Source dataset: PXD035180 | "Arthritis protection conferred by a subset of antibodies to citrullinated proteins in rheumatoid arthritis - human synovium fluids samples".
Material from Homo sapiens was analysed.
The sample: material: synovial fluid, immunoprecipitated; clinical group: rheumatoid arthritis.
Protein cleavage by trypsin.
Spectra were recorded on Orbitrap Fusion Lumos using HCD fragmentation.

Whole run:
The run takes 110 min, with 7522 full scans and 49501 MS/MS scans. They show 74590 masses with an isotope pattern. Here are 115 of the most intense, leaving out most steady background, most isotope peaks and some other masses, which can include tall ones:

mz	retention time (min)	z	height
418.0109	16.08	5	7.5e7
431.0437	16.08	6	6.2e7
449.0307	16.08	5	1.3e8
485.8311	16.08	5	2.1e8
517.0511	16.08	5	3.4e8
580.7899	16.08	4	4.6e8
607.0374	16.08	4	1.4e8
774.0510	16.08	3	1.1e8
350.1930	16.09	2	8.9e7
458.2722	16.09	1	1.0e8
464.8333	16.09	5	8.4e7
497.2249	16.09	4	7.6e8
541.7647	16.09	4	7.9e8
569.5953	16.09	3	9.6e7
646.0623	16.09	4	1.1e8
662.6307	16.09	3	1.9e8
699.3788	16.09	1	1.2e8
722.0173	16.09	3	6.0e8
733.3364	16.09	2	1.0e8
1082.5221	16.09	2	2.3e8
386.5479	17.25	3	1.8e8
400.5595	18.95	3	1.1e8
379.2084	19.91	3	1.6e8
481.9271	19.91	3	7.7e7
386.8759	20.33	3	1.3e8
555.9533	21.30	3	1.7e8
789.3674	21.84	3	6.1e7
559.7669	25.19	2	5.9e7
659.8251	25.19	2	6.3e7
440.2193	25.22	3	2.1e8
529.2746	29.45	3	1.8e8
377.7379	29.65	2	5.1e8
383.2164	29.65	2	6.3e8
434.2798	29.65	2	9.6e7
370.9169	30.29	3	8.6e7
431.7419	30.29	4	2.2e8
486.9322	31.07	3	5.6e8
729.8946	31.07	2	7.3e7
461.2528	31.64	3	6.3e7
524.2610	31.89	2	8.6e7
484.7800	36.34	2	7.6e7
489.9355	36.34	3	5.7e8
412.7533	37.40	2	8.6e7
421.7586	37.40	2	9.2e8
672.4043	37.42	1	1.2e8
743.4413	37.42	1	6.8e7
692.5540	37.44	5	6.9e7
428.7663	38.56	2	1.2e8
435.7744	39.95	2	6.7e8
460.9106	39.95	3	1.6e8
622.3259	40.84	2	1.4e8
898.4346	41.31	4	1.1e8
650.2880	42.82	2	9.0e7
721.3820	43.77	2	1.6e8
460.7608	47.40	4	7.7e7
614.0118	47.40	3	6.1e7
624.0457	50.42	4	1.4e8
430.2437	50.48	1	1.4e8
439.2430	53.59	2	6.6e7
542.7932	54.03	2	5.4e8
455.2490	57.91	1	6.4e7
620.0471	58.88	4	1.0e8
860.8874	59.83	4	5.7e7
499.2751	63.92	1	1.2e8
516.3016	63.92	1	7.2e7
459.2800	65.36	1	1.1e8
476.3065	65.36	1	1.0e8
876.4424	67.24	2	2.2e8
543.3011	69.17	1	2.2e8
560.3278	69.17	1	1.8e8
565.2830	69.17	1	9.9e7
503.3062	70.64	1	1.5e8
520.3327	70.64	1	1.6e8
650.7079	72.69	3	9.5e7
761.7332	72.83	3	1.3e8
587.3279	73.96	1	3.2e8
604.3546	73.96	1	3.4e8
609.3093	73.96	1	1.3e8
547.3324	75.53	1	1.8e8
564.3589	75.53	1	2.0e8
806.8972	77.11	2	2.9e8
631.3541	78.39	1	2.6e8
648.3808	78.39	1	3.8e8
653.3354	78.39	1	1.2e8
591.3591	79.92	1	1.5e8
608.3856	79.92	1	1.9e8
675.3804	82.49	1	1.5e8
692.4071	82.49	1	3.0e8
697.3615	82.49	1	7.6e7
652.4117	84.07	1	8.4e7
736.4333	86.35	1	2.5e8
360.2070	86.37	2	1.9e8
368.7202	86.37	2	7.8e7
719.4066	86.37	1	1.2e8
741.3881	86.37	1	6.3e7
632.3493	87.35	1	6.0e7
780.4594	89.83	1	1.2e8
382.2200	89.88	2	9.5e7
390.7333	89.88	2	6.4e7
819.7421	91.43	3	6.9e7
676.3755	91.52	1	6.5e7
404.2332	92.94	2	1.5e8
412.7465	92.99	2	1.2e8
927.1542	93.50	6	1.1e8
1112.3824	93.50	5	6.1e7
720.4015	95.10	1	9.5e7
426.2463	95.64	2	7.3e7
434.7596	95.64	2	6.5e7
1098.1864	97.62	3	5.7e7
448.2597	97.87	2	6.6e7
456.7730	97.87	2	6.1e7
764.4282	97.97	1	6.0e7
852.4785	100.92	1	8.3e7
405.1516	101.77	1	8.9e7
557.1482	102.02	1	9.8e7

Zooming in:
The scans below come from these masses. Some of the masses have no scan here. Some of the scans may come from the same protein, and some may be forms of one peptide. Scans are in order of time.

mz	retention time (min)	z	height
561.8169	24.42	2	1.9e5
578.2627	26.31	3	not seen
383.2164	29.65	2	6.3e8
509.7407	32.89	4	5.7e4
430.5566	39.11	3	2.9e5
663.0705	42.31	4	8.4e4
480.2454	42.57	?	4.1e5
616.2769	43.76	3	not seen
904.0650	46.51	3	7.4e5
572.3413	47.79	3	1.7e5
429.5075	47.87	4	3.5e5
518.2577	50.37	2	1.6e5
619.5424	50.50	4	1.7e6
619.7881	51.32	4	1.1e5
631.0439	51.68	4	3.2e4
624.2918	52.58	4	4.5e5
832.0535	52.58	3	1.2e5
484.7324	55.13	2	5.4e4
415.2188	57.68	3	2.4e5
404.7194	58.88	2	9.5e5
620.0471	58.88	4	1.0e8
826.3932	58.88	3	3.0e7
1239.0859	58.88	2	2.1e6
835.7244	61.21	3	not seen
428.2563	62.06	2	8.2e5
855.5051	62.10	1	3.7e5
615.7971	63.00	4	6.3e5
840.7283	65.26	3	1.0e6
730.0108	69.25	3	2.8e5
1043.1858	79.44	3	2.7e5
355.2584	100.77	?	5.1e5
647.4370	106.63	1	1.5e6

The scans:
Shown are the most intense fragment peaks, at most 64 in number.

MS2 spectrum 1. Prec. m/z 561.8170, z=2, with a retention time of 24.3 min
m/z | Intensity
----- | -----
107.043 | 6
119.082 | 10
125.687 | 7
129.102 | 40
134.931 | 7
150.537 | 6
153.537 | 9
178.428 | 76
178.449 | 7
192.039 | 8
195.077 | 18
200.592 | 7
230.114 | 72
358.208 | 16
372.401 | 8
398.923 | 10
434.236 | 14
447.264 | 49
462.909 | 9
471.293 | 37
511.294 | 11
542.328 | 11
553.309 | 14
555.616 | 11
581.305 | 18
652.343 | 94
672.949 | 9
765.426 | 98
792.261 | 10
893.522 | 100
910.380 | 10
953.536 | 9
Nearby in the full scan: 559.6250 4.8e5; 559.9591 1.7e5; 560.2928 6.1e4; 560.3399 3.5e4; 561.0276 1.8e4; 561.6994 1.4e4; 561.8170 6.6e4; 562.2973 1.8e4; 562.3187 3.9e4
Candidate: TQKIAFSATR (confident)
Peak identities: 230.114 (b2+) | 358.208 (b3+) | 434.236 (y4+) | 447.264 (y8++) | 471.293 (b4+) | 511.294 (y9++) | 542.328 (b5+) | 553.309 (prec-NH3++) | 581.305 (y5+) | 652.343 (y6+) | 765.426 (y7+) | 893.522 (y8+)

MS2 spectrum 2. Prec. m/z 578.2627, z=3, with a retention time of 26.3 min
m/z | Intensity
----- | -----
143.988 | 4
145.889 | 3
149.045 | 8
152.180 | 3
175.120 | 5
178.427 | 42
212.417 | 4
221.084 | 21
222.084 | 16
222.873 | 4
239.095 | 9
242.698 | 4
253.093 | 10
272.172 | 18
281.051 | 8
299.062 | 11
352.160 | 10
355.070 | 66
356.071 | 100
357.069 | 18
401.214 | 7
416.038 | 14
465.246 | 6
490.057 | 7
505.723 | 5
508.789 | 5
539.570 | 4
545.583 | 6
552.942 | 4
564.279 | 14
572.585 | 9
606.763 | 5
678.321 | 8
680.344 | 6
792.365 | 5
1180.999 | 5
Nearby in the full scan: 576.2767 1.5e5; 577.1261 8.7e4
Candidate: DHVITNM(+15.99)NNNYEPR (confident)
Peak identities: 175.120 (y1+) | 253.093 (b2+) | 272.172 (y2+) | 352.160 (b3+) | 401.214 (y3+) | 465.246 (b4+) | 564.279 (y4+) | 572.585 (prec-NH3+++) | 678.321 (y5+) | 792.365 (y6+)

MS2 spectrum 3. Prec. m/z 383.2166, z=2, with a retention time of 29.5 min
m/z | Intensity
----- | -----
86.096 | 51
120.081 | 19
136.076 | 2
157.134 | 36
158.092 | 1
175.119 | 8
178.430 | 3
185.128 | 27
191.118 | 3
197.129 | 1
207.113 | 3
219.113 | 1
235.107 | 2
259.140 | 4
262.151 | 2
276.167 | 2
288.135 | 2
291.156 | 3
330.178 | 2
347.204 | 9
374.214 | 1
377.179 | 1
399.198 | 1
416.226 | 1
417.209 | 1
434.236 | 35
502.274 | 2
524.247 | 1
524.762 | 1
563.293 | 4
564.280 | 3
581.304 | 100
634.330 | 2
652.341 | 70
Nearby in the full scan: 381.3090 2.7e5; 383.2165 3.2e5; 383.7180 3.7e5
Compared with scan 1, this peptide measures about 357.20 Da lighter. Shared peaks include that scan's y4+, y5+ and y6+. Shifted by that mass: that scan's b5+ to 185.128 (b2+ here).
Candidate: IAFSATR (confident)
Peak identities: 86.096 (Imm-L/I) | 120.081 (Imm-F) | 157.134 (a2+) | 158.092 (y1-NH3+) | 175.119 (y1+) | 185.128 (b2+) | 191.118 (int AF-CO) | 207.113 (int FS-CO) | 219.113 (int AF) | 235.107 (int FS) | 259.140 (y2-NH3+) | 276.167 (y2+) | 291.156 (y5++) | 330.178 (y3-NH3+) | 347.204 (y3+) | 374.214 (prec-H2O++) | 377.179 (int AFSA) | 416.226 (y4-H2O+) | 417.209 (y4-NH3+) | 434.236 (y4+) | 563.293 (y5-H2O+) | 564.280 (y5-NH3+) | 581.304 (y5+) | 634.330 (y6-H2O+) | 652.341 (y6+)

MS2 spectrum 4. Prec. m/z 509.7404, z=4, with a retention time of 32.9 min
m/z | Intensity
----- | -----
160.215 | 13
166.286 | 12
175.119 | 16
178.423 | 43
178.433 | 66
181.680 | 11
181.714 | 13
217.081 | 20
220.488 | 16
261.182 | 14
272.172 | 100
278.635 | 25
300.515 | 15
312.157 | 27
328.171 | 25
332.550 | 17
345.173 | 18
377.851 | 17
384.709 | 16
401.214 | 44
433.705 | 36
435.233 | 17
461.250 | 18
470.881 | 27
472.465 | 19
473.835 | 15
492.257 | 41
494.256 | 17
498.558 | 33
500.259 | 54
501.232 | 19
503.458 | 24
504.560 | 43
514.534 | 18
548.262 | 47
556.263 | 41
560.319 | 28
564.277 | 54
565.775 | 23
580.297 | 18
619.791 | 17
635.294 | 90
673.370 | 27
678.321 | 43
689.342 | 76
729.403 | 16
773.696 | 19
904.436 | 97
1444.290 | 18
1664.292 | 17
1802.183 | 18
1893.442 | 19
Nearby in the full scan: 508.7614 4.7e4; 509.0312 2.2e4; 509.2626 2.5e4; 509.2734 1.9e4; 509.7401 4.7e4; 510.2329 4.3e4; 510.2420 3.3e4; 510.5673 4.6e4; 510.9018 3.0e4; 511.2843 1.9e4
Compared with scan 2, this peptide measures about 303.17 Da heavier. Shared peaks include scan 2's y1+, y2+, y3+, y4+ and y5+. Moved by the same mass: that scan's b2+ to 556.263 (b4+ here).
Candidate: RFDHVITNM(+15.99)NNNYEPR (confident)
Peak identities: 175.119 (y1+) | 272.172 (y2+) | 278.635 (b4++) | 328.171 (b5++) | 384.709 (b6++) | 401.214 (y3+) | 435.233 (b7++) | 492.257 (b8++) | 556.263 (b4+) | 564.277 (y4+) | 565.775 (b9++) | 678.321 (y5+)

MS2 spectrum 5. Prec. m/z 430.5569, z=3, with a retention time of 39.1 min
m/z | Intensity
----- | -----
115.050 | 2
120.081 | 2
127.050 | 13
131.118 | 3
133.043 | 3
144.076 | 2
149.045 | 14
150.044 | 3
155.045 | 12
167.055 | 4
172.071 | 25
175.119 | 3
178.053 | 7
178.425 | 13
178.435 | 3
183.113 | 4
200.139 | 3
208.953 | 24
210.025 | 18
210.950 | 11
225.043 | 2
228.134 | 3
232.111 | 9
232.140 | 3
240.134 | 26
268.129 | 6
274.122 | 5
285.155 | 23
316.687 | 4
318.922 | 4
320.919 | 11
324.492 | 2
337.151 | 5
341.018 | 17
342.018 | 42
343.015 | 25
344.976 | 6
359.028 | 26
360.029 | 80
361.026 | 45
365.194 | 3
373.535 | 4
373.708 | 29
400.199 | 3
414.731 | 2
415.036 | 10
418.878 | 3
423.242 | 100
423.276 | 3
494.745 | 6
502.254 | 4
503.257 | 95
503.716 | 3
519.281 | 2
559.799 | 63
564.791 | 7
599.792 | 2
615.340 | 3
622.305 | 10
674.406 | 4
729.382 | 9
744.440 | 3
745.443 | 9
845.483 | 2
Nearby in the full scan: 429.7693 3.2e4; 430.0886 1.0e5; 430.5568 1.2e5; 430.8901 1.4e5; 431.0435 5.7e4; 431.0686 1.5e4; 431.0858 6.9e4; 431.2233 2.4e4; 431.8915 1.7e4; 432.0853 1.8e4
Candidate: GNLC(+57.02)VNLMRGR (confident)
Peak identities: 133.043 (Imm-C(cam)) | 144.076 (a2+) | 155.045 (b2-NH3+) | 172.071 (b2+) | 175.119 (y1+) | 200.139 (int NL-CO) | 228.134 (int NL) | 232.140 (y2+) | 268.129 (b3-NH3+) | 274.122 (int LC(+57.02)) | 285.155 (b3+) | 316.687 (y5++) | 365.194 (y6-NH3++) | 373.535 (y9+++) | 373.708 (y6++) | 414.731 (y7-NH3++) | 423.242 (y7++) | 494.745 (y8-NH3++) | 502.254 (y4-NH3+) | 503.257 (y8++) | 519.281 (y4+) | 559.799 (y9++) | 615.340 (y5-NH3+) | 729.382 (y6-NH3+) | 845.483 (y7+)

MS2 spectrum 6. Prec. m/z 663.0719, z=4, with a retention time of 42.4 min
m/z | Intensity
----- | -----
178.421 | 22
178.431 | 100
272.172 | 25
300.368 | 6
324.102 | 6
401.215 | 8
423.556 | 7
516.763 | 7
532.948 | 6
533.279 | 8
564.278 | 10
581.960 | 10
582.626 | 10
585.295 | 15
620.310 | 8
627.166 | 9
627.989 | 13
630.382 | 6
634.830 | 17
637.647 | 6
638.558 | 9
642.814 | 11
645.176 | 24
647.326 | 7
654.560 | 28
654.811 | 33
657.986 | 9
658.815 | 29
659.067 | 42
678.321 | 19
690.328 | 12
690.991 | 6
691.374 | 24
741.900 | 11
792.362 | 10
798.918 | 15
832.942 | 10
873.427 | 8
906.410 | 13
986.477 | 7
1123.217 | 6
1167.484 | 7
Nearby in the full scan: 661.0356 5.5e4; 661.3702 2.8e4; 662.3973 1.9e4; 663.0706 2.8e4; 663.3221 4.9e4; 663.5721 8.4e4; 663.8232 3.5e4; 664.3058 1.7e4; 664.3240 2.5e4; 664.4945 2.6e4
Against scan 4, the neutral mass is about 613.33 Da heavier. The peaks in common include that scan's y2+, y3+, y4+ and y5+. Shifted by that mass, divided by the ion's charge: that scan's b4++ to 585.295 (b9++ here), b5++ to 634.830 (b10++ here), b6++ to 691.374 (b11++ here), b7++ to 741.900 (b12++ here), b8++ to 798.918 (b13++ here).
Candidate: RDQTIRFDHVITNM(+15.99)NNNYEPR (confident)
Peak identities: 272.172 (y2+) | 401.215 (y3+) | 423.556 (b10+++) | 516.763 (b8++) | 532.948 (b13+++) | 533.279 (b13+++ isotope) | 564.278 (y4+) | 581.960 (b14+++) | 585.295 (b9++) | 634.830 (b10++) | 657.986 (b16+++) | 658.815 (prec-NH3++++) | 659.067 (prec-NH3++++ isotope) | 678.321 (y5+) | 691.374 (b11++) | 741.900 (b12++) | 792.362 (y6+) | 798.918 (b13++) | 906.410 (y7+) | 986.477 (b16++) | 1167.484 (y9+)

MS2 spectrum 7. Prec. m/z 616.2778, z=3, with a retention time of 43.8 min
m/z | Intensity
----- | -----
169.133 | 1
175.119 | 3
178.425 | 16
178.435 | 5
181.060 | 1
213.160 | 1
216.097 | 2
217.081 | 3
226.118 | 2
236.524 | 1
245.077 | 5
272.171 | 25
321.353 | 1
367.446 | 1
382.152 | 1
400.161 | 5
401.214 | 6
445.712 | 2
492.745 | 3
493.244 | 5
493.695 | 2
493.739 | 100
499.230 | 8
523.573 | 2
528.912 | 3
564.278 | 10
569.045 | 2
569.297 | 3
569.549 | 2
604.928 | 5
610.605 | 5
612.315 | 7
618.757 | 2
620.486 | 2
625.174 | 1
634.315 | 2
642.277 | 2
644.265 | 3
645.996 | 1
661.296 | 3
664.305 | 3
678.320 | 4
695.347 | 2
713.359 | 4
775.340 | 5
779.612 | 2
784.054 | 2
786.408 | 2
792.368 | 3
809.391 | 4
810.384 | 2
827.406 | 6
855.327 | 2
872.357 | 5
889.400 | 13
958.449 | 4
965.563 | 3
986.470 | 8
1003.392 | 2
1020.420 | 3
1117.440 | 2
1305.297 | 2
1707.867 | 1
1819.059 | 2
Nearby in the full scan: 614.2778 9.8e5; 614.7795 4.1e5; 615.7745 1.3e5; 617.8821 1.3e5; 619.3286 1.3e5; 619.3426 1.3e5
Relative to scan 2, the neutral mass is about 114.05 Da heavier. The peaks in common include that scan's y1+, y2+, y3+, y4+, y5+ and y6+.
Candidate: FDHVITNMN(-17.03)NNYEPR (tentative); alternatively FDHVITNMNN(-17.03)NYEPR (doubtful); alternatively FDHVITNMNNN(-17.03)YEPR (doubtful)
Peak identities for the leading candidate: 175.119 (y1+) | 272.171 (y2+) | 382.152 (b3-H2O+) | 400.161 (b3+) | 401.214 (y3+) | 499.230 (b4+) | 528.912 (y13+++) | 564.278 (y4+) | 610.605 (prec-NH3+++) | 612.315 (b5+) | 642.277 (b11++) | 661.296 (y5-NH3+) | 678.320 (y5+) | 695.347 (b6-H2O+) | 713.359 (b6+) | 775.340 (y6-NH3+) | 792.368 (y6+) | 809.391 (b7-H2O+) | 810.384 (b7-NH3+) | 827.406 (b7+) | 872.357 (y7-NH3+) | 958.449 (b8+) | 1003.392 (y8-NH3+) | 1020.420 (y8+) | 1117.440 (y9-NH3+)

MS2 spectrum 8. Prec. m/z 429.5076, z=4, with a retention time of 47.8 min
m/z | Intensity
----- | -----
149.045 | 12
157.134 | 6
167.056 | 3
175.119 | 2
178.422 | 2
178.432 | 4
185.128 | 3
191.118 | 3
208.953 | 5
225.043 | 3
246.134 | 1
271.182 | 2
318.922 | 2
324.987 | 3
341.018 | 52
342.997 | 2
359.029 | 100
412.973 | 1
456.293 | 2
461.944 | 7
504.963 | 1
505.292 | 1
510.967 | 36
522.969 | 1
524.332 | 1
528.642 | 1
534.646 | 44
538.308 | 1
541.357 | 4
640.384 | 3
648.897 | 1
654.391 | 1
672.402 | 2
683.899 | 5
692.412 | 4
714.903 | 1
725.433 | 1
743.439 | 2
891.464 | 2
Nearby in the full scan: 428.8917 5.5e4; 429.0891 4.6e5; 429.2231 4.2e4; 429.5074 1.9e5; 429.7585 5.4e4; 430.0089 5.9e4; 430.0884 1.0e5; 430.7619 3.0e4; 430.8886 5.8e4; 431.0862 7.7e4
Candidate: IAFSATRTINVPLRR (confident)
Peak identities: 157.134 (a2+) | 175.119 (y1+) | 185.128 (b2+) | 271.182 (y4++) | 461.944 (y12+++) | 510.967 (y13+++) | 524.332 (y4-NH3+) | 534.646 (y14+++) | 541.357 (y4+) | 640.384 (y11-NH3++) | 648.897 (y11++) | 683.899 (b13-H2O++) | 692.412 (y12++)

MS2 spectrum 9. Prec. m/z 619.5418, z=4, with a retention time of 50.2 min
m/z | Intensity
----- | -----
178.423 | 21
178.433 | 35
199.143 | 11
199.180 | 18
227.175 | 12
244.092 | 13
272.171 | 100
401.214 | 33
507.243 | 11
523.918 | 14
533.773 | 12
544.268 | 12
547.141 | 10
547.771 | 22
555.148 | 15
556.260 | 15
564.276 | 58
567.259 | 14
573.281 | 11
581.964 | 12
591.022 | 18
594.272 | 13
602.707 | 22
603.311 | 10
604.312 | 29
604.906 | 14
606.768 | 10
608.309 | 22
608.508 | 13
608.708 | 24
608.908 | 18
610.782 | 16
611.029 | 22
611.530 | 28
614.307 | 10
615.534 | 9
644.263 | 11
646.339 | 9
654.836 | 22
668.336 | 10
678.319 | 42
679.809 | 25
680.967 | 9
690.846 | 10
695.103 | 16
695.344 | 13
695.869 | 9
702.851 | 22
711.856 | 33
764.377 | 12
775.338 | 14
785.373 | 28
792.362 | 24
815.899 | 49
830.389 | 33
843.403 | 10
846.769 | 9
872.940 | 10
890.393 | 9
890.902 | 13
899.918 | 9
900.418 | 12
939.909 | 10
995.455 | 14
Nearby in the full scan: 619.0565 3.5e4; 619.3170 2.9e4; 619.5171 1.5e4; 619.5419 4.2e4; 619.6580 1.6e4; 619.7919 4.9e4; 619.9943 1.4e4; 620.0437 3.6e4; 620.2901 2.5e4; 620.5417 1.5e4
Candidate: DQT(-18.01)IRFDHVITNM(+15.99)NNNYEPR (tentative); alternatively DQTIRFD(-18.01)HVITNM(+15.99)NNNYEPR (tentative)
Peak identities for the leading candidate: 244.092 (b2+) | 272.171 (y2+) | 401.214 (y3+) | 523.918 (b13+++) | 547.771 (b9++) | 556.260 (int RFDH) | 564.276 (y4+) | 604.312 (b10++) | 654.836 (b11++) | 678.319 (y5+) | 702.851 (b12-H2O++) | 711.856 (b12++) | 775.338 (y6-NH3+) | 785.373 (b13++) | 792.362 (y6+) | 890.902 (b15-NH3++)

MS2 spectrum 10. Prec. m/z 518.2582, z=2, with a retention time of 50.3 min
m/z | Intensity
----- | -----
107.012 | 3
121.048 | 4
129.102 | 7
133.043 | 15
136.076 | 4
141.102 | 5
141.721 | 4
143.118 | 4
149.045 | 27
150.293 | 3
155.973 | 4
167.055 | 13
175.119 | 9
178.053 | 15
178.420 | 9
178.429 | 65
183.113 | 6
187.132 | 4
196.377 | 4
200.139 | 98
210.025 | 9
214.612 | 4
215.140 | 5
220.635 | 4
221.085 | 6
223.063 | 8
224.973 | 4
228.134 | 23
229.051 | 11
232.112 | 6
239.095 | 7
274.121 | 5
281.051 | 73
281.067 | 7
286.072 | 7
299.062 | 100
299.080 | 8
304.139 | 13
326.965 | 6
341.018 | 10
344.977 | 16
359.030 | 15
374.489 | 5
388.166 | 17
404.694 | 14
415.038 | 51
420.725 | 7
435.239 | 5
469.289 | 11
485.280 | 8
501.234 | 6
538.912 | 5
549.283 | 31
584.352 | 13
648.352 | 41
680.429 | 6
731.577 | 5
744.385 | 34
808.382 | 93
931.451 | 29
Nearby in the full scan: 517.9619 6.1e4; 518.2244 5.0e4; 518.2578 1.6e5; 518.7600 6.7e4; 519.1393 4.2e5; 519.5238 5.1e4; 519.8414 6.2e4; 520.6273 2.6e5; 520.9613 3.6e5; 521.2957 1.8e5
Candidate: NLC(+57.02)VNLM(+15.99)R (confident)
Peak identities: 133.043 (Imm-C(cam)) | 175.119 (y1+) | 200.139 (a2+) | 228.134 (b2+) | 388.166 (b3+) | 404.694 (y6++) | 435.239 (y3+) | 549.283 (y4+) | 584.352 (y5-CH4SO+) | 648.352 (y5+) | 744.385 (y6-CH4SO+) | 808.382 (y6+)

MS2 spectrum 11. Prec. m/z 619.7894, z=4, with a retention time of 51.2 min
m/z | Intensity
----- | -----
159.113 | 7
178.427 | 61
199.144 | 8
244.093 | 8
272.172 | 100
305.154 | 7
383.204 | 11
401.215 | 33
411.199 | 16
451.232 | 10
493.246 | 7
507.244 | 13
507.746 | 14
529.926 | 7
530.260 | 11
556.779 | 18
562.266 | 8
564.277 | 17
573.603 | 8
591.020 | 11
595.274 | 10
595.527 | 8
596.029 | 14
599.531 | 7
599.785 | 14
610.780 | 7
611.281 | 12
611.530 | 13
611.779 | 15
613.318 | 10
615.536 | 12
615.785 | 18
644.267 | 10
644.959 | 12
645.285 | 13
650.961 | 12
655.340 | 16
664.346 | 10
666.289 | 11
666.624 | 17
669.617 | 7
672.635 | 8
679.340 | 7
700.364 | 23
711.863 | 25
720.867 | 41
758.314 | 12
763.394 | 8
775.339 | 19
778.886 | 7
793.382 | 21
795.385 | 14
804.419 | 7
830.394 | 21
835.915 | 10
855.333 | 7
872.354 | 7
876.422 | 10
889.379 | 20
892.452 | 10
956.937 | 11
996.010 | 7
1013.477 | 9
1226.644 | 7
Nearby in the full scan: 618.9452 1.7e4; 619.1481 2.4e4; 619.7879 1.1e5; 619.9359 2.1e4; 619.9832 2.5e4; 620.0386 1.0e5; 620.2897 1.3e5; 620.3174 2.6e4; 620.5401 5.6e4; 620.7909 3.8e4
Relative to scan 6, the neutral mass is about 173.13 Da lighter. The peaks in common include that scan's y2+, y3+ and y4+.
Candidate: DQTIRFDHVITNM(+15.99)NNN(-17.03)YEPR (tentative); alternatively DQTIRFDHVITNM(+15.99)NN(-17.03)NYEPR (doubtful)
Peak identities for the leading candidate: 244.093 (b2+) | 272.172 (y2+) | 383.204 (y3-H2O+) | 401.215 (y3+) | 507.244 (b8++) | 507.746 (b8++ isotope) | 529.926 (b13+++) | 530.260 (b13+++ isotope) | 556.779 (b9++) | 564.277 (y4+) | 613.318 (b10++) | 615.536 (prec-NH3++++) | 615.785 (prec-NH3++++ isotope) | 644.267 (y5-NH3+) | 711.863 (b12-H2O++) | 720.867 (b12++) | 758.314 (y6-NH3+) | 775.339 (y6+) | 872.354 (y7-NH3+) | 876.422 (b7+) | 889.379 (y7+) | 956.937 (b16++) | 1013.477 (b8+)

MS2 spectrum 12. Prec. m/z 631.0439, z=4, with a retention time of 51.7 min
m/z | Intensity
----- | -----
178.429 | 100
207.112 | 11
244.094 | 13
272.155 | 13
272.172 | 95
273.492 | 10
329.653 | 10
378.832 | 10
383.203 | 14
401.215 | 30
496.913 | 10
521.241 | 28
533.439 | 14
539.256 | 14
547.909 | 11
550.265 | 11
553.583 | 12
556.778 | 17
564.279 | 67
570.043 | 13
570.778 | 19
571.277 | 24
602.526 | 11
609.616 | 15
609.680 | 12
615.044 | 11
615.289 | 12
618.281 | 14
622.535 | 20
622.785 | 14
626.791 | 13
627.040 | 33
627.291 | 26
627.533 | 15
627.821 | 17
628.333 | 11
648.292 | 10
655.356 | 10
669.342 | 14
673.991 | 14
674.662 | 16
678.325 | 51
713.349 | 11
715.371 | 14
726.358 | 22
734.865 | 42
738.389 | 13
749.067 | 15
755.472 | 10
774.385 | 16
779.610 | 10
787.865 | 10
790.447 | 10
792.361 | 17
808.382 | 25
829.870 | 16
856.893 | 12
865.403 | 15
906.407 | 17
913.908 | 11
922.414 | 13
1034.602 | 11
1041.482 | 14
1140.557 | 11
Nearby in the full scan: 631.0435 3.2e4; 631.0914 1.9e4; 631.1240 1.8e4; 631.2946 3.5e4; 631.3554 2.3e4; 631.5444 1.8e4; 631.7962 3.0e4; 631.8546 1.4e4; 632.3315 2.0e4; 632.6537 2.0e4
Compared with scan 6, the neutral mass is about 128.11 Da lighter. The peaks in common include scan 6's y2+, y3+, y4+, y5+, y6+ and y7+. Shifted by that mass, divided by the ion's charge: that scan's b9++ to 521.241 (b8++ here), b10++ to 570.778 (b9++ here), b13++ to 734.865 (b12++ here), b14+++ to 539.256 (b13+++ here), b16+++ to 615.289 (b15+++ here).
Candidate: DQT(+27.99)IRFDHVITNM(+15.99)NNNYEPR (leaning)
Peak identities: 244.094 (b2+) | 272.172 (y2+) | 383.203 (y3-H2O+) | 401.215 (y3+) | 521.241 (b8++) | 539.256 (b13+++) | 564.279 (y4+) | 570.778 (b9++) | 571.277 (b9++ isotope) | 615.044 (prec-CH4SO++++) | 615.289 (b15+++) | 626.791 (prec-NH3++++) | 627.040 (prec-NH3++++ isotope) | 627.291 (y15+++) | 678.325 (y5+) | 726.358 (b12-NH3++) | 734.865 (b12++) | 792.361 (y6+) | 808.382 (b13++) | 856.893 (b14-NH3++) | 865.403 (b14++) | 906.407 (y7+) | 913.908 (b15-NH3++) | 1041.482 (b8+) | 1140.557 (b9+)

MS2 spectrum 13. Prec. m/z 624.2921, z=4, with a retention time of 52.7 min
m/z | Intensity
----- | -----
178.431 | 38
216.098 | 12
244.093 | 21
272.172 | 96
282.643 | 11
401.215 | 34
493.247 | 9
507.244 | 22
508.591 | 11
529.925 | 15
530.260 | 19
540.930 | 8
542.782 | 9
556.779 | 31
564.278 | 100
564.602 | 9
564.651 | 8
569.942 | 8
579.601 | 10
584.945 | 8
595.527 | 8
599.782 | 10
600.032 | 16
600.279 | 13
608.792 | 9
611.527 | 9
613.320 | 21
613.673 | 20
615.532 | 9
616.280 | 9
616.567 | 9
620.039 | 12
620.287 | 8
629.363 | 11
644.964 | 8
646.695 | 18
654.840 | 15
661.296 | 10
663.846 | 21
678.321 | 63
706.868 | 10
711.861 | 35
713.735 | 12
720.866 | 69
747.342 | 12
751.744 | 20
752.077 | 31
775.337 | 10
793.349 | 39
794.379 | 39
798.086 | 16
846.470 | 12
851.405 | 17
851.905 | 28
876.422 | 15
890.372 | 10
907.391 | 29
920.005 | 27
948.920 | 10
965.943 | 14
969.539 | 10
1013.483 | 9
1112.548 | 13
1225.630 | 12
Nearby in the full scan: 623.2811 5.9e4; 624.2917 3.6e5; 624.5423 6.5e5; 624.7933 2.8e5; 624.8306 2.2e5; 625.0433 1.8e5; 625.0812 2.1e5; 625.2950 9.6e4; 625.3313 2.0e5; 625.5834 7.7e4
Relative to scan 6, this peptide measures about 155.12 Da lighter. Shared peaks include scan 6's y2+, y3+, y4+ and y5+.
Candidate: DQTIRFDHVITNM(+15.99)NN(+0.98)NYEPR (fairly confident)
Peak identities: 216.098 (a2+) | 244.093 (b2+) | 272.172 (y2+) | 282.643 (y4++) | 401.215 (y3+) | 507.244 (b8++) | 529.925 (b13+++) | 530.260 (b13+++ isotope) | 556.779 (b9++) | 564.278 (y4+) | 613.320 (b10++) | 620.039 (prec-NH3++++) | 620.287 (prec-NH3++++ isotope) | 654.840 (b11-H2O++) | 661.296 (y5-NH3+) | 663.846 (b11++) | 678.321 (y5+) | 711.861 (b12-H2O++) | 720.866 (b12++) | 775.337 (y6-H2O+) | 793.349 (y6+) | 794.379 (b13++) | 851.405 (b14++) | 851.905 (b14++ isotope) | 876.422 (b7+) | 890.372 (y7-NH3+) | 907.391 (y7+) | 965.943 (b16++) | 1013.483 (b8+) | 1112.548 (b9+) | 1225.630 (b10+)

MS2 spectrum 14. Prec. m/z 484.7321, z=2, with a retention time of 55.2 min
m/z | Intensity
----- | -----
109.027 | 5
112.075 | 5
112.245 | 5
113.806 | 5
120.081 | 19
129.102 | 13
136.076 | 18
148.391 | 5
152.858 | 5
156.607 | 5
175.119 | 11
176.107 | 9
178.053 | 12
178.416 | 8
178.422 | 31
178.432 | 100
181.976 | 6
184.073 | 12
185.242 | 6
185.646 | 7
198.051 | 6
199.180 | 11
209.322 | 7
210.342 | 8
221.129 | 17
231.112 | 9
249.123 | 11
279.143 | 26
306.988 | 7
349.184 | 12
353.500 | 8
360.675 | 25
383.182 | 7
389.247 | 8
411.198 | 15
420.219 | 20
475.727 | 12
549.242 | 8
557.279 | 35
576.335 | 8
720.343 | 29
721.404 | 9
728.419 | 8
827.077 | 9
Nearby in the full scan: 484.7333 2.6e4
Candidate: FTYHASSR (confident)
Peak identities: 120.081 (Imm-F) | 136.076 (Imm-Y) | 175.119 (y1+) | 221.129 (a2+) | 231.112 (b2-H2O+) | 249.123 (b2+) | 279.143 (y5++) | 349.184 (y3+) | 360.675 (y6++) | 411.198 (y7++) | 420.219 (y4+) | 475.727 (prec-H2O++) | 549.242 (b4+) | 557.279 (y5+) | 720.343 (y6+)

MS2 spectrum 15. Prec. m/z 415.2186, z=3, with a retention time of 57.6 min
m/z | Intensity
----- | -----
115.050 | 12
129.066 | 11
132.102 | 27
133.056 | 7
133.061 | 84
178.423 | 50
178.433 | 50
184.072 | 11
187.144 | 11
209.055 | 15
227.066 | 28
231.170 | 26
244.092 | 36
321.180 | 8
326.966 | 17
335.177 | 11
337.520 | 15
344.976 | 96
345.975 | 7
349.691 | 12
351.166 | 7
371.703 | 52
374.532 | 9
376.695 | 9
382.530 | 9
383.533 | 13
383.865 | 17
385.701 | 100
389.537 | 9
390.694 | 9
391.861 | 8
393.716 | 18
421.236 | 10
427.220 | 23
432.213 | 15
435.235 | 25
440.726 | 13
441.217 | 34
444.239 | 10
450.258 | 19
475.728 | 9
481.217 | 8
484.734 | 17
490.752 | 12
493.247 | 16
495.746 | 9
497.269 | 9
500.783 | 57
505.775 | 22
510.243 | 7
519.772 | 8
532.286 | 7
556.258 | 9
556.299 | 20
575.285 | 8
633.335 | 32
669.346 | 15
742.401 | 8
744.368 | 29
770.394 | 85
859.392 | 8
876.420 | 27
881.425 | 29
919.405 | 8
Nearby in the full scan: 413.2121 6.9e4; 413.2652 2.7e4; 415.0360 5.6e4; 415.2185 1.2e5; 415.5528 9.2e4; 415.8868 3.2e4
Candidate: DQTIRFDHVI (confident)
Peak identities: 132.102 (y1+) | 227.066 (b2-NH3+) | 231.170 (y2+) | 244.092 (b2+) | 393.716 (y6++) | 450.258 (y7++) | 500.783 (y8++) | 532.286 (int IRFD) | 556.258 (int RFDH) | 556.299 (y9-NH3++) | 744.368 (b6-NH3+) | 859.392 (b7-NH3+) | 876.420 (b7+)

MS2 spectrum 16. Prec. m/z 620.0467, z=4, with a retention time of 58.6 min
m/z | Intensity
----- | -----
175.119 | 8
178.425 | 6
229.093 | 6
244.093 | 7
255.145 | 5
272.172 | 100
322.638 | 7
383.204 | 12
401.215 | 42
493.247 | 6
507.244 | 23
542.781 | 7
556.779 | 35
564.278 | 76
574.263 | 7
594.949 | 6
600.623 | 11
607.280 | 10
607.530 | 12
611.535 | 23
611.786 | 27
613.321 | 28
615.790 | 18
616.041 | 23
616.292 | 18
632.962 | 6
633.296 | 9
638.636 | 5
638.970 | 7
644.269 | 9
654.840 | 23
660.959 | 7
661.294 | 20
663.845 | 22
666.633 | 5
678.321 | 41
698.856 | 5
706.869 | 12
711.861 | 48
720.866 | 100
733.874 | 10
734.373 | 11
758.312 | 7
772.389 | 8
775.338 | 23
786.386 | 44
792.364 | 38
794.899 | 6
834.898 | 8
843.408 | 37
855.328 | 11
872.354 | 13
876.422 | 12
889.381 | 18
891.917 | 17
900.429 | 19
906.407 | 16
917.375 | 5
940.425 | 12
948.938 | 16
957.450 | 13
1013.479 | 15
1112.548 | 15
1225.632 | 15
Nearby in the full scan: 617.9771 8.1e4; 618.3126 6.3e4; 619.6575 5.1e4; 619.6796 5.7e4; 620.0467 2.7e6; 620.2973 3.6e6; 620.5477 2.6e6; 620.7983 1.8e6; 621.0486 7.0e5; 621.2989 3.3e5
Relative to scan 13, this peptide measures about 16.98 Da lighter. Recurring here: that scan's b10+, b10++, b11++, b12++, y2+, y3+, y4+ and y5+. Shifted by that mass, divided by the ion's charge: scan 13's b16++ to 957.450.
Candidate: DQTIRFDHVITNMNNNYEPR (confident)
Peak identities: 175.119 (y1+) | 229.093 (int NN) | 244.093 (b2+) | 255.145 (y2-NH3+) | 272.172 (y2+) | 383.204 (y3-H2O+) | 401.215 (y3+) | 507.244 (b8++) | 556.779 (b9++) | 564.278 (y4+) | 600.623 (b15+++) | 613.321 (b10++) | 615.790 (prec-NH3++++) | 616.041 (prec-NH3++++ isotope) | 616.292 (prec-NH3++++ 2nd isotope) | 638.636 (b16+++) | 638.970 (b16+++ isotope) | 654.840 (b11-H2O++) | 661.294 (y5-NH3+) | 663.845 (b11++) | 678.321 (y5+) | 711.861 (b12-H2O++) | 720.866 (b12++) | 775.338 (y6-NH3+) | 786.386 (b13++) | 792.364 (y6+) | 834.898 (b14-NH3++) | 843.408 (b14++) | 876.422 (b7+) | 889.381 (y7-NH3+) | 891.917 (b15-NH3++) | 900.429 (b15++) | 906.407 (y7+) | 948.938 (b16-NH3++) | 957.450 (b16++) | 1013.479 (b8+) | 1112.548 (b9+) | 1225.632 (b10+)

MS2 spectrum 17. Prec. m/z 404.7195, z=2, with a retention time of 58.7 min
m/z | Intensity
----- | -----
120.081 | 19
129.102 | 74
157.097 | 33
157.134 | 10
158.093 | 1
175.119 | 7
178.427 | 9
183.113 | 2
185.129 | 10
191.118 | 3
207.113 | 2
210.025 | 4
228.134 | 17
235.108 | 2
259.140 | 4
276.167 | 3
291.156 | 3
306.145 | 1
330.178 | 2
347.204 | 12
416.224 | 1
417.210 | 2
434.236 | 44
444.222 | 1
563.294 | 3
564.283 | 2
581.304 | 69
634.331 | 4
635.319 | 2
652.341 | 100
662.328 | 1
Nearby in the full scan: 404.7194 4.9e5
Against scan 3, this peptide measures about 43.01 Da heavier. Recurring here: that scan's y1+, y2+, y3+, y4+, y5+, y5++ and y6+. Shifted by that mass: scan 3's b2+ to 228.134.
Candidate: (+43.01)-IAFSATR (fairly confident)
Peak identities: 120.081 (Imm-F) | 129.102 (a1+) | 157.097 (b1+) | 158.093 (y1-NH3+) | 175.119 (y1+) | 207.113 (int FS-CO) | 228.134 (b2+) | 235.108 (int FS) | 259.140 (y2-NH3+) | 276.167 (y2+) | 291.156 (y5++) | 306.145 (int AFS) | 330.178 (y3-NH3+) | 347.204 (y3+) | 416.224 (y4-H2O+) | 417.210 (y4-NH3+) | 434.236 (y4+) | 444.222 (b4-H2O+) | 563.294 (y5-H2O+) | 564.283 (y5-NH3+) | 581.304 (y5+) | 635.319 (y6-NH3+) | 652.341 (y6+)

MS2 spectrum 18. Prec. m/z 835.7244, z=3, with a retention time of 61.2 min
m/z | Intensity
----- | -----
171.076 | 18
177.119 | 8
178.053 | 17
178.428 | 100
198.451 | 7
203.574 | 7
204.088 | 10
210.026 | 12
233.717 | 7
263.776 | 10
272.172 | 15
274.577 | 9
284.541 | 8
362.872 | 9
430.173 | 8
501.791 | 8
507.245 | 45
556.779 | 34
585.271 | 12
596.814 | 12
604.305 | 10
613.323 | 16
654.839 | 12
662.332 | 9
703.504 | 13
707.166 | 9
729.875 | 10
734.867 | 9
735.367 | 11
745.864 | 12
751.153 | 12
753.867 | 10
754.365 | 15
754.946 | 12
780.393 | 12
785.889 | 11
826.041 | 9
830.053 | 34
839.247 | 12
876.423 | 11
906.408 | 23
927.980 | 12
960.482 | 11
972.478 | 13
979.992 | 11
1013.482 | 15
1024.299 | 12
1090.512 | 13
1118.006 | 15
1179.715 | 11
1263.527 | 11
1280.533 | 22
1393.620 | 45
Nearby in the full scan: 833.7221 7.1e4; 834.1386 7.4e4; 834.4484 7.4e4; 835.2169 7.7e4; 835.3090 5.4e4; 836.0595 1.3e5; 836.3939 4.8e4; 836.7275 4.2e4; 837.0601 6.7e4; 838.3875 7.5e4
Candidate: DQTIRFDHVIT(+27.99)NMNNNYEPR (tentative)
Peak identities: 272.172 (y2+) | 507.245 (b8++) | 556.779 (b9++) | 613.323 (b10++) | 734.867 (b12++) | 735.367 (b12++ isotope) | 830.053 (prec-NH3+++) | 876.423 (b7+) | 906.408 (y7+) | 1013.482 (b8+) | 1280.533 (y10+) | 1393.620 (y11+)

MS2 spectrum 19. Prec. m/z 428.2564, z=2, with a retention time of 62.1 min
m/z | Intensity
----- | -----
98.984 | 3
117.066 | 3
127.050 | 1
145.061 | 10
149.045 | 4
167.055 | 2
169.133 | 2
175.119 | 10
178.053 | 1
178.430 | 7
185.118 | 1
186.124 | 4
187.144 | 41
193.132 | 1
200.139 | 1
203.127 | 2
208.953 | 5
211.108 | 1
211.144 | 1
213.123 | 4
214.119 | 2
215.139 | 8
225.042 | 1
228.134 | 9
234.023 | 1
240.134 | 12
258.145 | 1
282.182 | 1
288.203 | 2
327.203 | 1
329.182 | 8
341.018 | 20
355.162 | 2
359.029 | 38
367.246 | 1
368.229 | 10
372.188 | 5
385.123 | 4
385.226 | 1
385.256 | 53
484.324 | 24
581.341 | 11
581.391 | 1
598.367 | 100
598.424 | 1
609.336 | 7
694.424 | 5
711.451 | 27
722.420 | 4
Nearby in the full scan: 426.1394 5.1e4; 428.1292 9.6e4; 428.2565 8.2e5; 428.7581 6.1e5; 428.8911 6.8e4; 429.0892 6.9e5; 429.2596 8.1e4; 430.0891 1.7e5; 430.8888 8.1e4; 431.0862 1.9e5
Candidate: (+43.01)-TINVPLR (fairly confident)
Peak identities: 117.066 (a1+) | 145.061 (b1+) | 175.119 (y1+) | 186.124 (int NV-CO) | 200.139 (int IN-CO) | 211.144 (int PL) | 214.119 (int NV) | 228.134 (int IN) | 240.134 (b2-H2O+) | 258.145 (b2+) | 288.203 (y2+) | 327.203 (int INV) | 355.162 (b3-NH3+) | 367.246 (y3-H2O+) | 368.229 (y3-NH3+) | 372.188 (b3+) | 385.256 (y3+) | 484.324 (y4+) | 581.341 (y5-NH3+) | 598.367 (y5+) | 694.424 (y6-NH3+) | 711.451 (y6+)

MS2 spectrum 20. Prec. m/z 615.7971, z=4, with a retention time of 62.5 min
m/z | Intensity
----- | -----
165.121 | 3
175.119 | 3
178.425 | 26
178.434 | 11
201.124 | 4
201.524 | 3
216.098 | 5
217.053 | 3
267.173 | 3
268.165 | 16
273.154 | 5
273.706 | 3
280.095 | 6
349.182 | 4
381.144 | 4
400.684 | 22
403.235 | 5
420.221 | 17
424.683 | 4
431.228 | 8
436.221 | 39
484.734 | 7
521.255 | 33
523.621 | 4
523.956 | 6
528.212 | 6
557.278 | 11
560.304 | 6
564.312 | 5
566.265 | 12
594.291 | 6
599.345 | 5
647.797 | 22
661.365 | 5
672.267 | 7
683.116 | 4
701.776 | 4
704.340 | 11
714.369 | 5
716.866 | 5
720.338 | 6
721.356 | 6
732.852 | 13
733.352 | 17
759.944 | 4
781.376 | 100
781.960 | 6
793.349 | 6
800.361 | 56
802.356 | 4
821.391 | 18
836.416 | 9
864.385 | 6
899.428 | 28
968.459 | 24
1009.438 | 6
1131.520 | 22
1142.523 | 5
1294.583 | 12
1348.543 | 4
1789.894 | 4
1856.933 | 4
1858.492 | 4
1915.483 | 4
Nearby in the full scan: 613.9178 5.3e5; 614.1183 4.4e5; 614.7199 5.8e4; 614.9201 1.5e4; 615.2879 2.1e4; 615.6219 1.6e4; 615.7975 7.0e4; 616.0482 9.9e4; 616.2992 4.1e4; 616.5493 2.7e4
Compared with scan 14, this peptide measures about 1491.71 Da heavier. Recurring here: scan 14's y1+, y3+, y5+ and y6+.
Candidate: SGKFTC(+47.98)KVPGLYYFTYHASSR (leaning)
Peak identities: 175.119 (y1+) | 268.165 (int PGL) | 273.154 (b3+) | 280.095 (int C(+47.98)K) | 349.182 (y3+) | 381.144 (int TC(+47.98)K) | 400.684 (b7++) | 420.221 (b4+) | 431.228 (int PGLY) | 484.734 (y8++) | 521.255 (y13+++) | 528.212 (int KFTC(+47.98)) | 557.278 (y5+) | 566.265 (y9++) | 594.291 (int PGLYY) | 647.797 (y10++) | 672.267 (b6+) | 704.340 (y11++) | 720.338 (y6+) | 732.852 (y12++) | 733.352 (y12++ isotope) | 781.376 (y13++) | 800.361 (b7+) | 821.391 (y7+) | 899.428 (b8+) | 968.459 (y8+) | 1131.520 (y9+) | 1294.583 (y10+)

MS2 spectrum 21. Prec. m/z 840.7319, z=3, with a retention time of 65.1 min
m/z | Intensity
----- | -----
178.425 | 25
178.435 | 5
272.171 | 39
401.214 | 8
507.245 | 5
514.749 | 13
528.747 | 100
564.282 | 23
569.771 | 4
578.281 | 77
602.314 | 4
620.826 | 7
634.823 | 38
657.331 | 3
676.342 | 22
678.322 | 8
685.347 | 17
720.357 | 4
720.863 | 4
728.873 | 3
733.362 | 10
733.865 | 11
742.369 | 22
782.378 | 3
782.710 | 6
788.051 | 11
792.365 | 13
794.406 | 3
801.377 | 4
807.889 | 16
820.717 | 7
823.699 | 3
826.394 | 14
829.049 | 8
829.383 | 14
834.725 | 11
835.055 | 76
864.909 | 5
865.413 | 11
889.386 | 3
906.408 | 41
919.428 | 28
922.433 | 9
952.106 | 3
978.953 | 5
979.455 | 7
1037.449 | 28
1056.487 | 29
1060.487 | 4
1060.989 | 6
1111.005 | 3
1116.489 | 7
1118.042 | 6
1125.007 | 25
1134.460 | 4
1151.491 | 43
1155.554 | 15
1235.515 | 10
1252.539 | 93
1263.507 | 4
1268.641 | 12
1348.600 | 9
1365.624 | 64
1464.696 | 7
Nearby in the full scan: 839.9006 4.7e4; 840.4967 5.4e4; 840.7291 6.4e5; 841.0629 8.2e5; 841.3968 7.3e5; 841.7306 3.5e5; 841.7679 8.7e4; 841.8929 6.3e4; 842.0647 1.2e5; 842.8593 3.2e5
Candidate: (+43.01)-DQTIRFDHVITNMNNNYEPR (tentative)
Peak identities: 272.171 (y2+) | 401.214 (y3+) | 528.747 (b8++) | 564.282 (y4+) | 569.771 (b9-NH3++) | 578.281 (b9++) | 634.823 (b10++) | 657.331 (b5+) | 676.342 (b11-H2O++) | 678.322 (y5+) | 685.347 (b11++) | 733.362 (b12-H2O++) | 733.865 (b12-H2O++ isotope) | 742.369 (b12++) | 788.051 (y19+++) | 792.365 (y6+) | 801.377 (y13++) | 807.889 (b13++) | 834.725 (prec-H2O+++) | 835.055 (prec-NH3+++) | 864.909 (b14++) | 889.386 (y7-NH3+) | 906.408 (y7+) | 919.428 (b7+) | 978.953 (b16++) | 979.455 (b16++ isotope) | 1037.449 (y8+) | 1056.487 (b8+) | 1060.487 (b17++) | 1060.989 (b17++ isotope) | 1116.489 (b18-NH3++) | 1125.007 (b18++) | 1134.460 (y9-NH3+) | 1151.491 (y9+) | 1155.554 (b9+) | 1235.515 (y10-NH3+) | 1252.539 (y10+) | 1268.641 (b10+) | 1348.600 (y11-NH3+) | 1365.624 (y11+) | 1464.696 (y12+)

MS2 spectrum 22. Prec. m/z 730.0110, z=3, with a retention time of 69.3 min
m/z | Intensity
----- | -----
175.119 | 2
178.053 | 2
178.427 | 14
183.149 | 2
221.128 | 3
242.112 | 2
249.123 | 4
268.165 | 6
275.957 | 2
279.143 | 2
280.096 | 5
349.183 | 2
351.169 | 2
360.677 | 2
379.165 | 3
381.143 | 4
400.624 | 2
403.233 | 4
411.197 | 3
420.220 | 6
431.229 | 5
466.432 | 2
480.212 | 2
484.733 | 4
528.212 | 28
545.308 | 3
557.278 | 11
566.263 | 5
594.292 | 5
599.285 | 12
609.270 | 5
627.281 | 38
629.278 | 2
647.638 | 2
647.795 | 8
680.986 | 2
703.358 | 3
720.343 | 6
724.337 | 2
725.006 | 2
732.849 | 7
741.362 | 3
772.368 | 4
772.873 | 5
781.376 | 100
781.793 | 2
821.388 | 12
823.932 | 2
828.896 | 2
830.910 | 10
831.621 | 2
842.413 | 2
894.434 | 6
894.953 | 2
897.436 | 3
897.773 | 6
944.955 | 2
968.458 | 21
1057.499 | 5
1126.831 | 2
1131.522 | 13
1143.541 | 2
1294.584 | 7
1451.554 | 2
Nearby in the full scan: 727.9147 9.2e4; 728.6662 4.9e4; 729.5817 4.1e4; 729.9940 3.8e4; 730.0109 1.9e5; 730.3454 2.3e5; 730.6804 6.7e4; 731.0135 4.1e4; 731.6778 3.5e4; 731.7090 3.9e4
Relative to scan 14, the neutral mass is about 1219.56 Da heavier. The peaks in common include scan 14's y1+, y3+, y4+, y5+, y5++, y6+, y6++ and y7++.
Candidate: FTC(+47.98)KVPGLYYFTYHASSR (fairly confident)
Peak identities: 175.119 (y1+) | 221.128 (a2+) | 249.123 (b2+) | 268.165 (int PGL) | 279.143 (y5++) | 280.096 (int C(+47.98)K) | 349.183 (y3+) | 360.677 (y6++) | 379.165 (int C(+47.98)KV) | 381.143 (int TC(+47.98)K) | 411.197 (y7++) | 420.220 (y4+) | 431.229 (int PGLY) | 480.212 (int TC(+47.98)KV) | 484.733 (y8++) | 528.212 (b4+) | 557.278 (y5+) | 566.263 (y9++) | 594.292 (int PGLYY) | 599.285 (a5+) | 609.270 (b5-H2O+) | 627.281 (b5+) | 647.795 (y10++) | 680.986 (y17+++) | 720.343 (y6+) | 724.337 (b6+) | 732.849 (y12++) | 741.362 (int PGLYYF) | 772.368 (y13-H2O++) | 772.873 (y13-H2O++ isotope) | 781.376 (y13++) | 821.388 (y7+) | 830.910 (y14++) | 894.434 (b8+) | 894.953 (y15++) | 968.458 (y8+) | 1057.499 (b9+) | 1131.522 (y9+) | 1294.584 (y10+)

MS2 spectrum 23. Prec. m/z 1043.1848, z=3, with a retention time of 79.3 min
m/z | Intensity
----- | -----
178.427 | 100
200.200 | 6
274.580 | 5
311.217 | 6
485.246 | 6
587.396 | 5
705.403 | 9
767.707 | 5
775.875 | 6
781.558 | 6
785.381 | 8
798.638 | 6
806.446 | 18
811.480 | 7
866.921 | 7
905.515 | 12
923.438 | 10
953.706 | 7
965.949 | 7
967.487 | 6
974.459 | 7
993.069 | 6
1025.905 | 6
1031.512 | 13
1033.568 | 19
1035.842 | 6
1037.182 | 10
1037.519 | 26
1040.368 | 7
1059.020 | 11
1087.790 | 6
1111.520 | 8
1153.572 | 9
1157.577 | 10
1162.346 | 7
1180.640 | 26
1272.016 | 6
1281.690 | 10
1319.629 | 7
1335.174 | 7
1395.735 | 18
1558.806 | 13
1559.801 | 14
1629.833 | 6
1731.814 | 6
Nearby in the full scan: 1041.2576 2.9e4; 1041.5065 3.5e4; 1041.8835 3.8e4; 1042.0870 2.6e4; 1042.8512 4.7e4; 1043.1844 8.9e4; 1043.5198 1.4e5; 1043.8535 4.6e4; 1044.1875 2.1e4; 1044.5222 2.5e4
Candidate: ERAQKVVTFC(+57.02)DYAYNTFQVTTGGMVLK at M+1 (fairly confident)
Peak identities: 485.246 (b4+) | 705.403 (y7+) | 775.875 (b13-H2O++) | 806.446 (y8+) | 811.480 (b7+) | 905.515 (y9+) | 923.438 (b15++) | 1033.568 (y10+) | 1037.182 (prec-NH3+++) | 1037.519 (prec-NH3+++ isotope) | 1111.520 (b18++) | 1180.640 (y11+) | 1281.690 (y12+) | 1395.735 (y13+) | 1558.806 (y14+) | 1559.801 (y14+ isotope) | 1629.833 (y15+) | 1731.814 (b14+)

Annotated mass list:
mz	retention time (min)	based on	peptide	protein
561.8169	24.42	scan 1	TQKIAFSATR	C1QB
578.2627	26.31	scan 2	DHVITNM(+15.99)NNNYEPR	C1QB
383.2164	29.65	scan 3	IAFSATR	C1QB
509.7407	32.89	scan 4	RFDHVITNM(+15.99)NNNYEPR	C1QB
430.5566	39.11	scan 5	GNLC(+57.02)VNLMRGR	C1QB
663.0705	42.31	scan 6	RDQTIRFDHVITNM(+15.99)NNNYEPR	C1QB
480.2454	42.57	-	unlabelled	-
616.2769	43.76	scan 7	FDHVITNMN(-17.03)NNYEPR (uncertain)	C1QB, if the peptide is right
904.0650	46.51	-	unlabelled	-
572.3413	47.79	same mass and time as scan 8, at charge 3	IAFSATRTINVPLRR	C1QB
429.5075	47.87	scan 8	IAFSATRTINVPLRR	C1QB
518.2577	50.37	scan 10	NLC(+57.02)VNLM(+15.99)R	C1QB
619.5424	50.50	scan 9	DQT(-18.01)IRFDHVITNM(+15.99)NNNYEPR (only a guess)	C1QB, if the peptide is right
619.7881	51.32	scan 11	DQTIRFDHVITNM(+15.99)NNN(-17.03)YEPR (uncertain)	C1QB, if the peptide is right
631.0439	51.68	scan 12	DQT(+27.99)IRFDHVITNM(+15.99)NNNYEPR (uncertain)	C1QB, if the peptide is right
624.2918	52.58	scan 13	DQTIRFDHVITNM(+15.99)NN(+0.98)NYEPR	C1QB
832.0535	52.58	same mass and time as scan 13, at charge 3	DQTIRFDHVITNM(+15.99)NN(+0.98)NYEPR	C1QB
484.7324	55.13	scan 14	FTYHASSR	C1QB
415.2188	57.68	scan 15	DQTIRFDHVI	C1QB
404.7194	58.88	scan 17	(+43.01)-IAFSATR	C1QB
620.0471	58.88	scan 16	DQTIRFDHVITNMNNNYEPR	C1QB
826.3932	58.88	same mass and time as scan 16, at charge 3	DQTIRFDHVITNMNNNYEPR	C1QB
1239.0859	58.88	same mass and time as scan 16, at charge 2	DQTIRFDHVITNMNNNYEPR	C1QB
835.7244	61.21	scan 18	DQTIRFDHVIT(+27.99)NMNNNYEPR (only a guess)	C1QB, if the peptide is right
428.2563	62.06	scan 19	(+43.01)-TINVPLR	C1QB
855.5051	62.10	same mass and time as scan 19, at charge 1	(+43.01)-TINVPLR	C1QB
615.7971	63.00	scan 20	SGKFTC(+47.98)KVPGLYYFTYHASSR (uncertain)	C1QB, if the peptide is right
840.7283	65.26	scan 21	(+43.01)-DQTIRFDHVITNMNNNYEPR (only a guess)	C1QB, if the peptide is right
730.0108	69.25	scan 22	FTC(+47.98)KVPGLYYFTYHASSR	C1QB
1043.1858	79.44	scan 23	ERAQKVVTFC(+57.02)DYAYNTFQVTTGGMVLK at M+1	C1QB
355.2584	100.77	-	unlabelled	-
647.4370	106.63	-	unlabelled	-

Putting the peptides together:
- Scans 1, 2, 3, 4, 5, 6, 8, 10, 13, 14, 15, 16, 17, 19, 22 and 23: 14 peptides of Complement C1q subcomponent subunit B (C1QB, P02746). These scans cover residues 119-156 and 160-215 of its 253 residues. Scans 7, 9, 11, 12, 18, 20 and 21 may belong here too.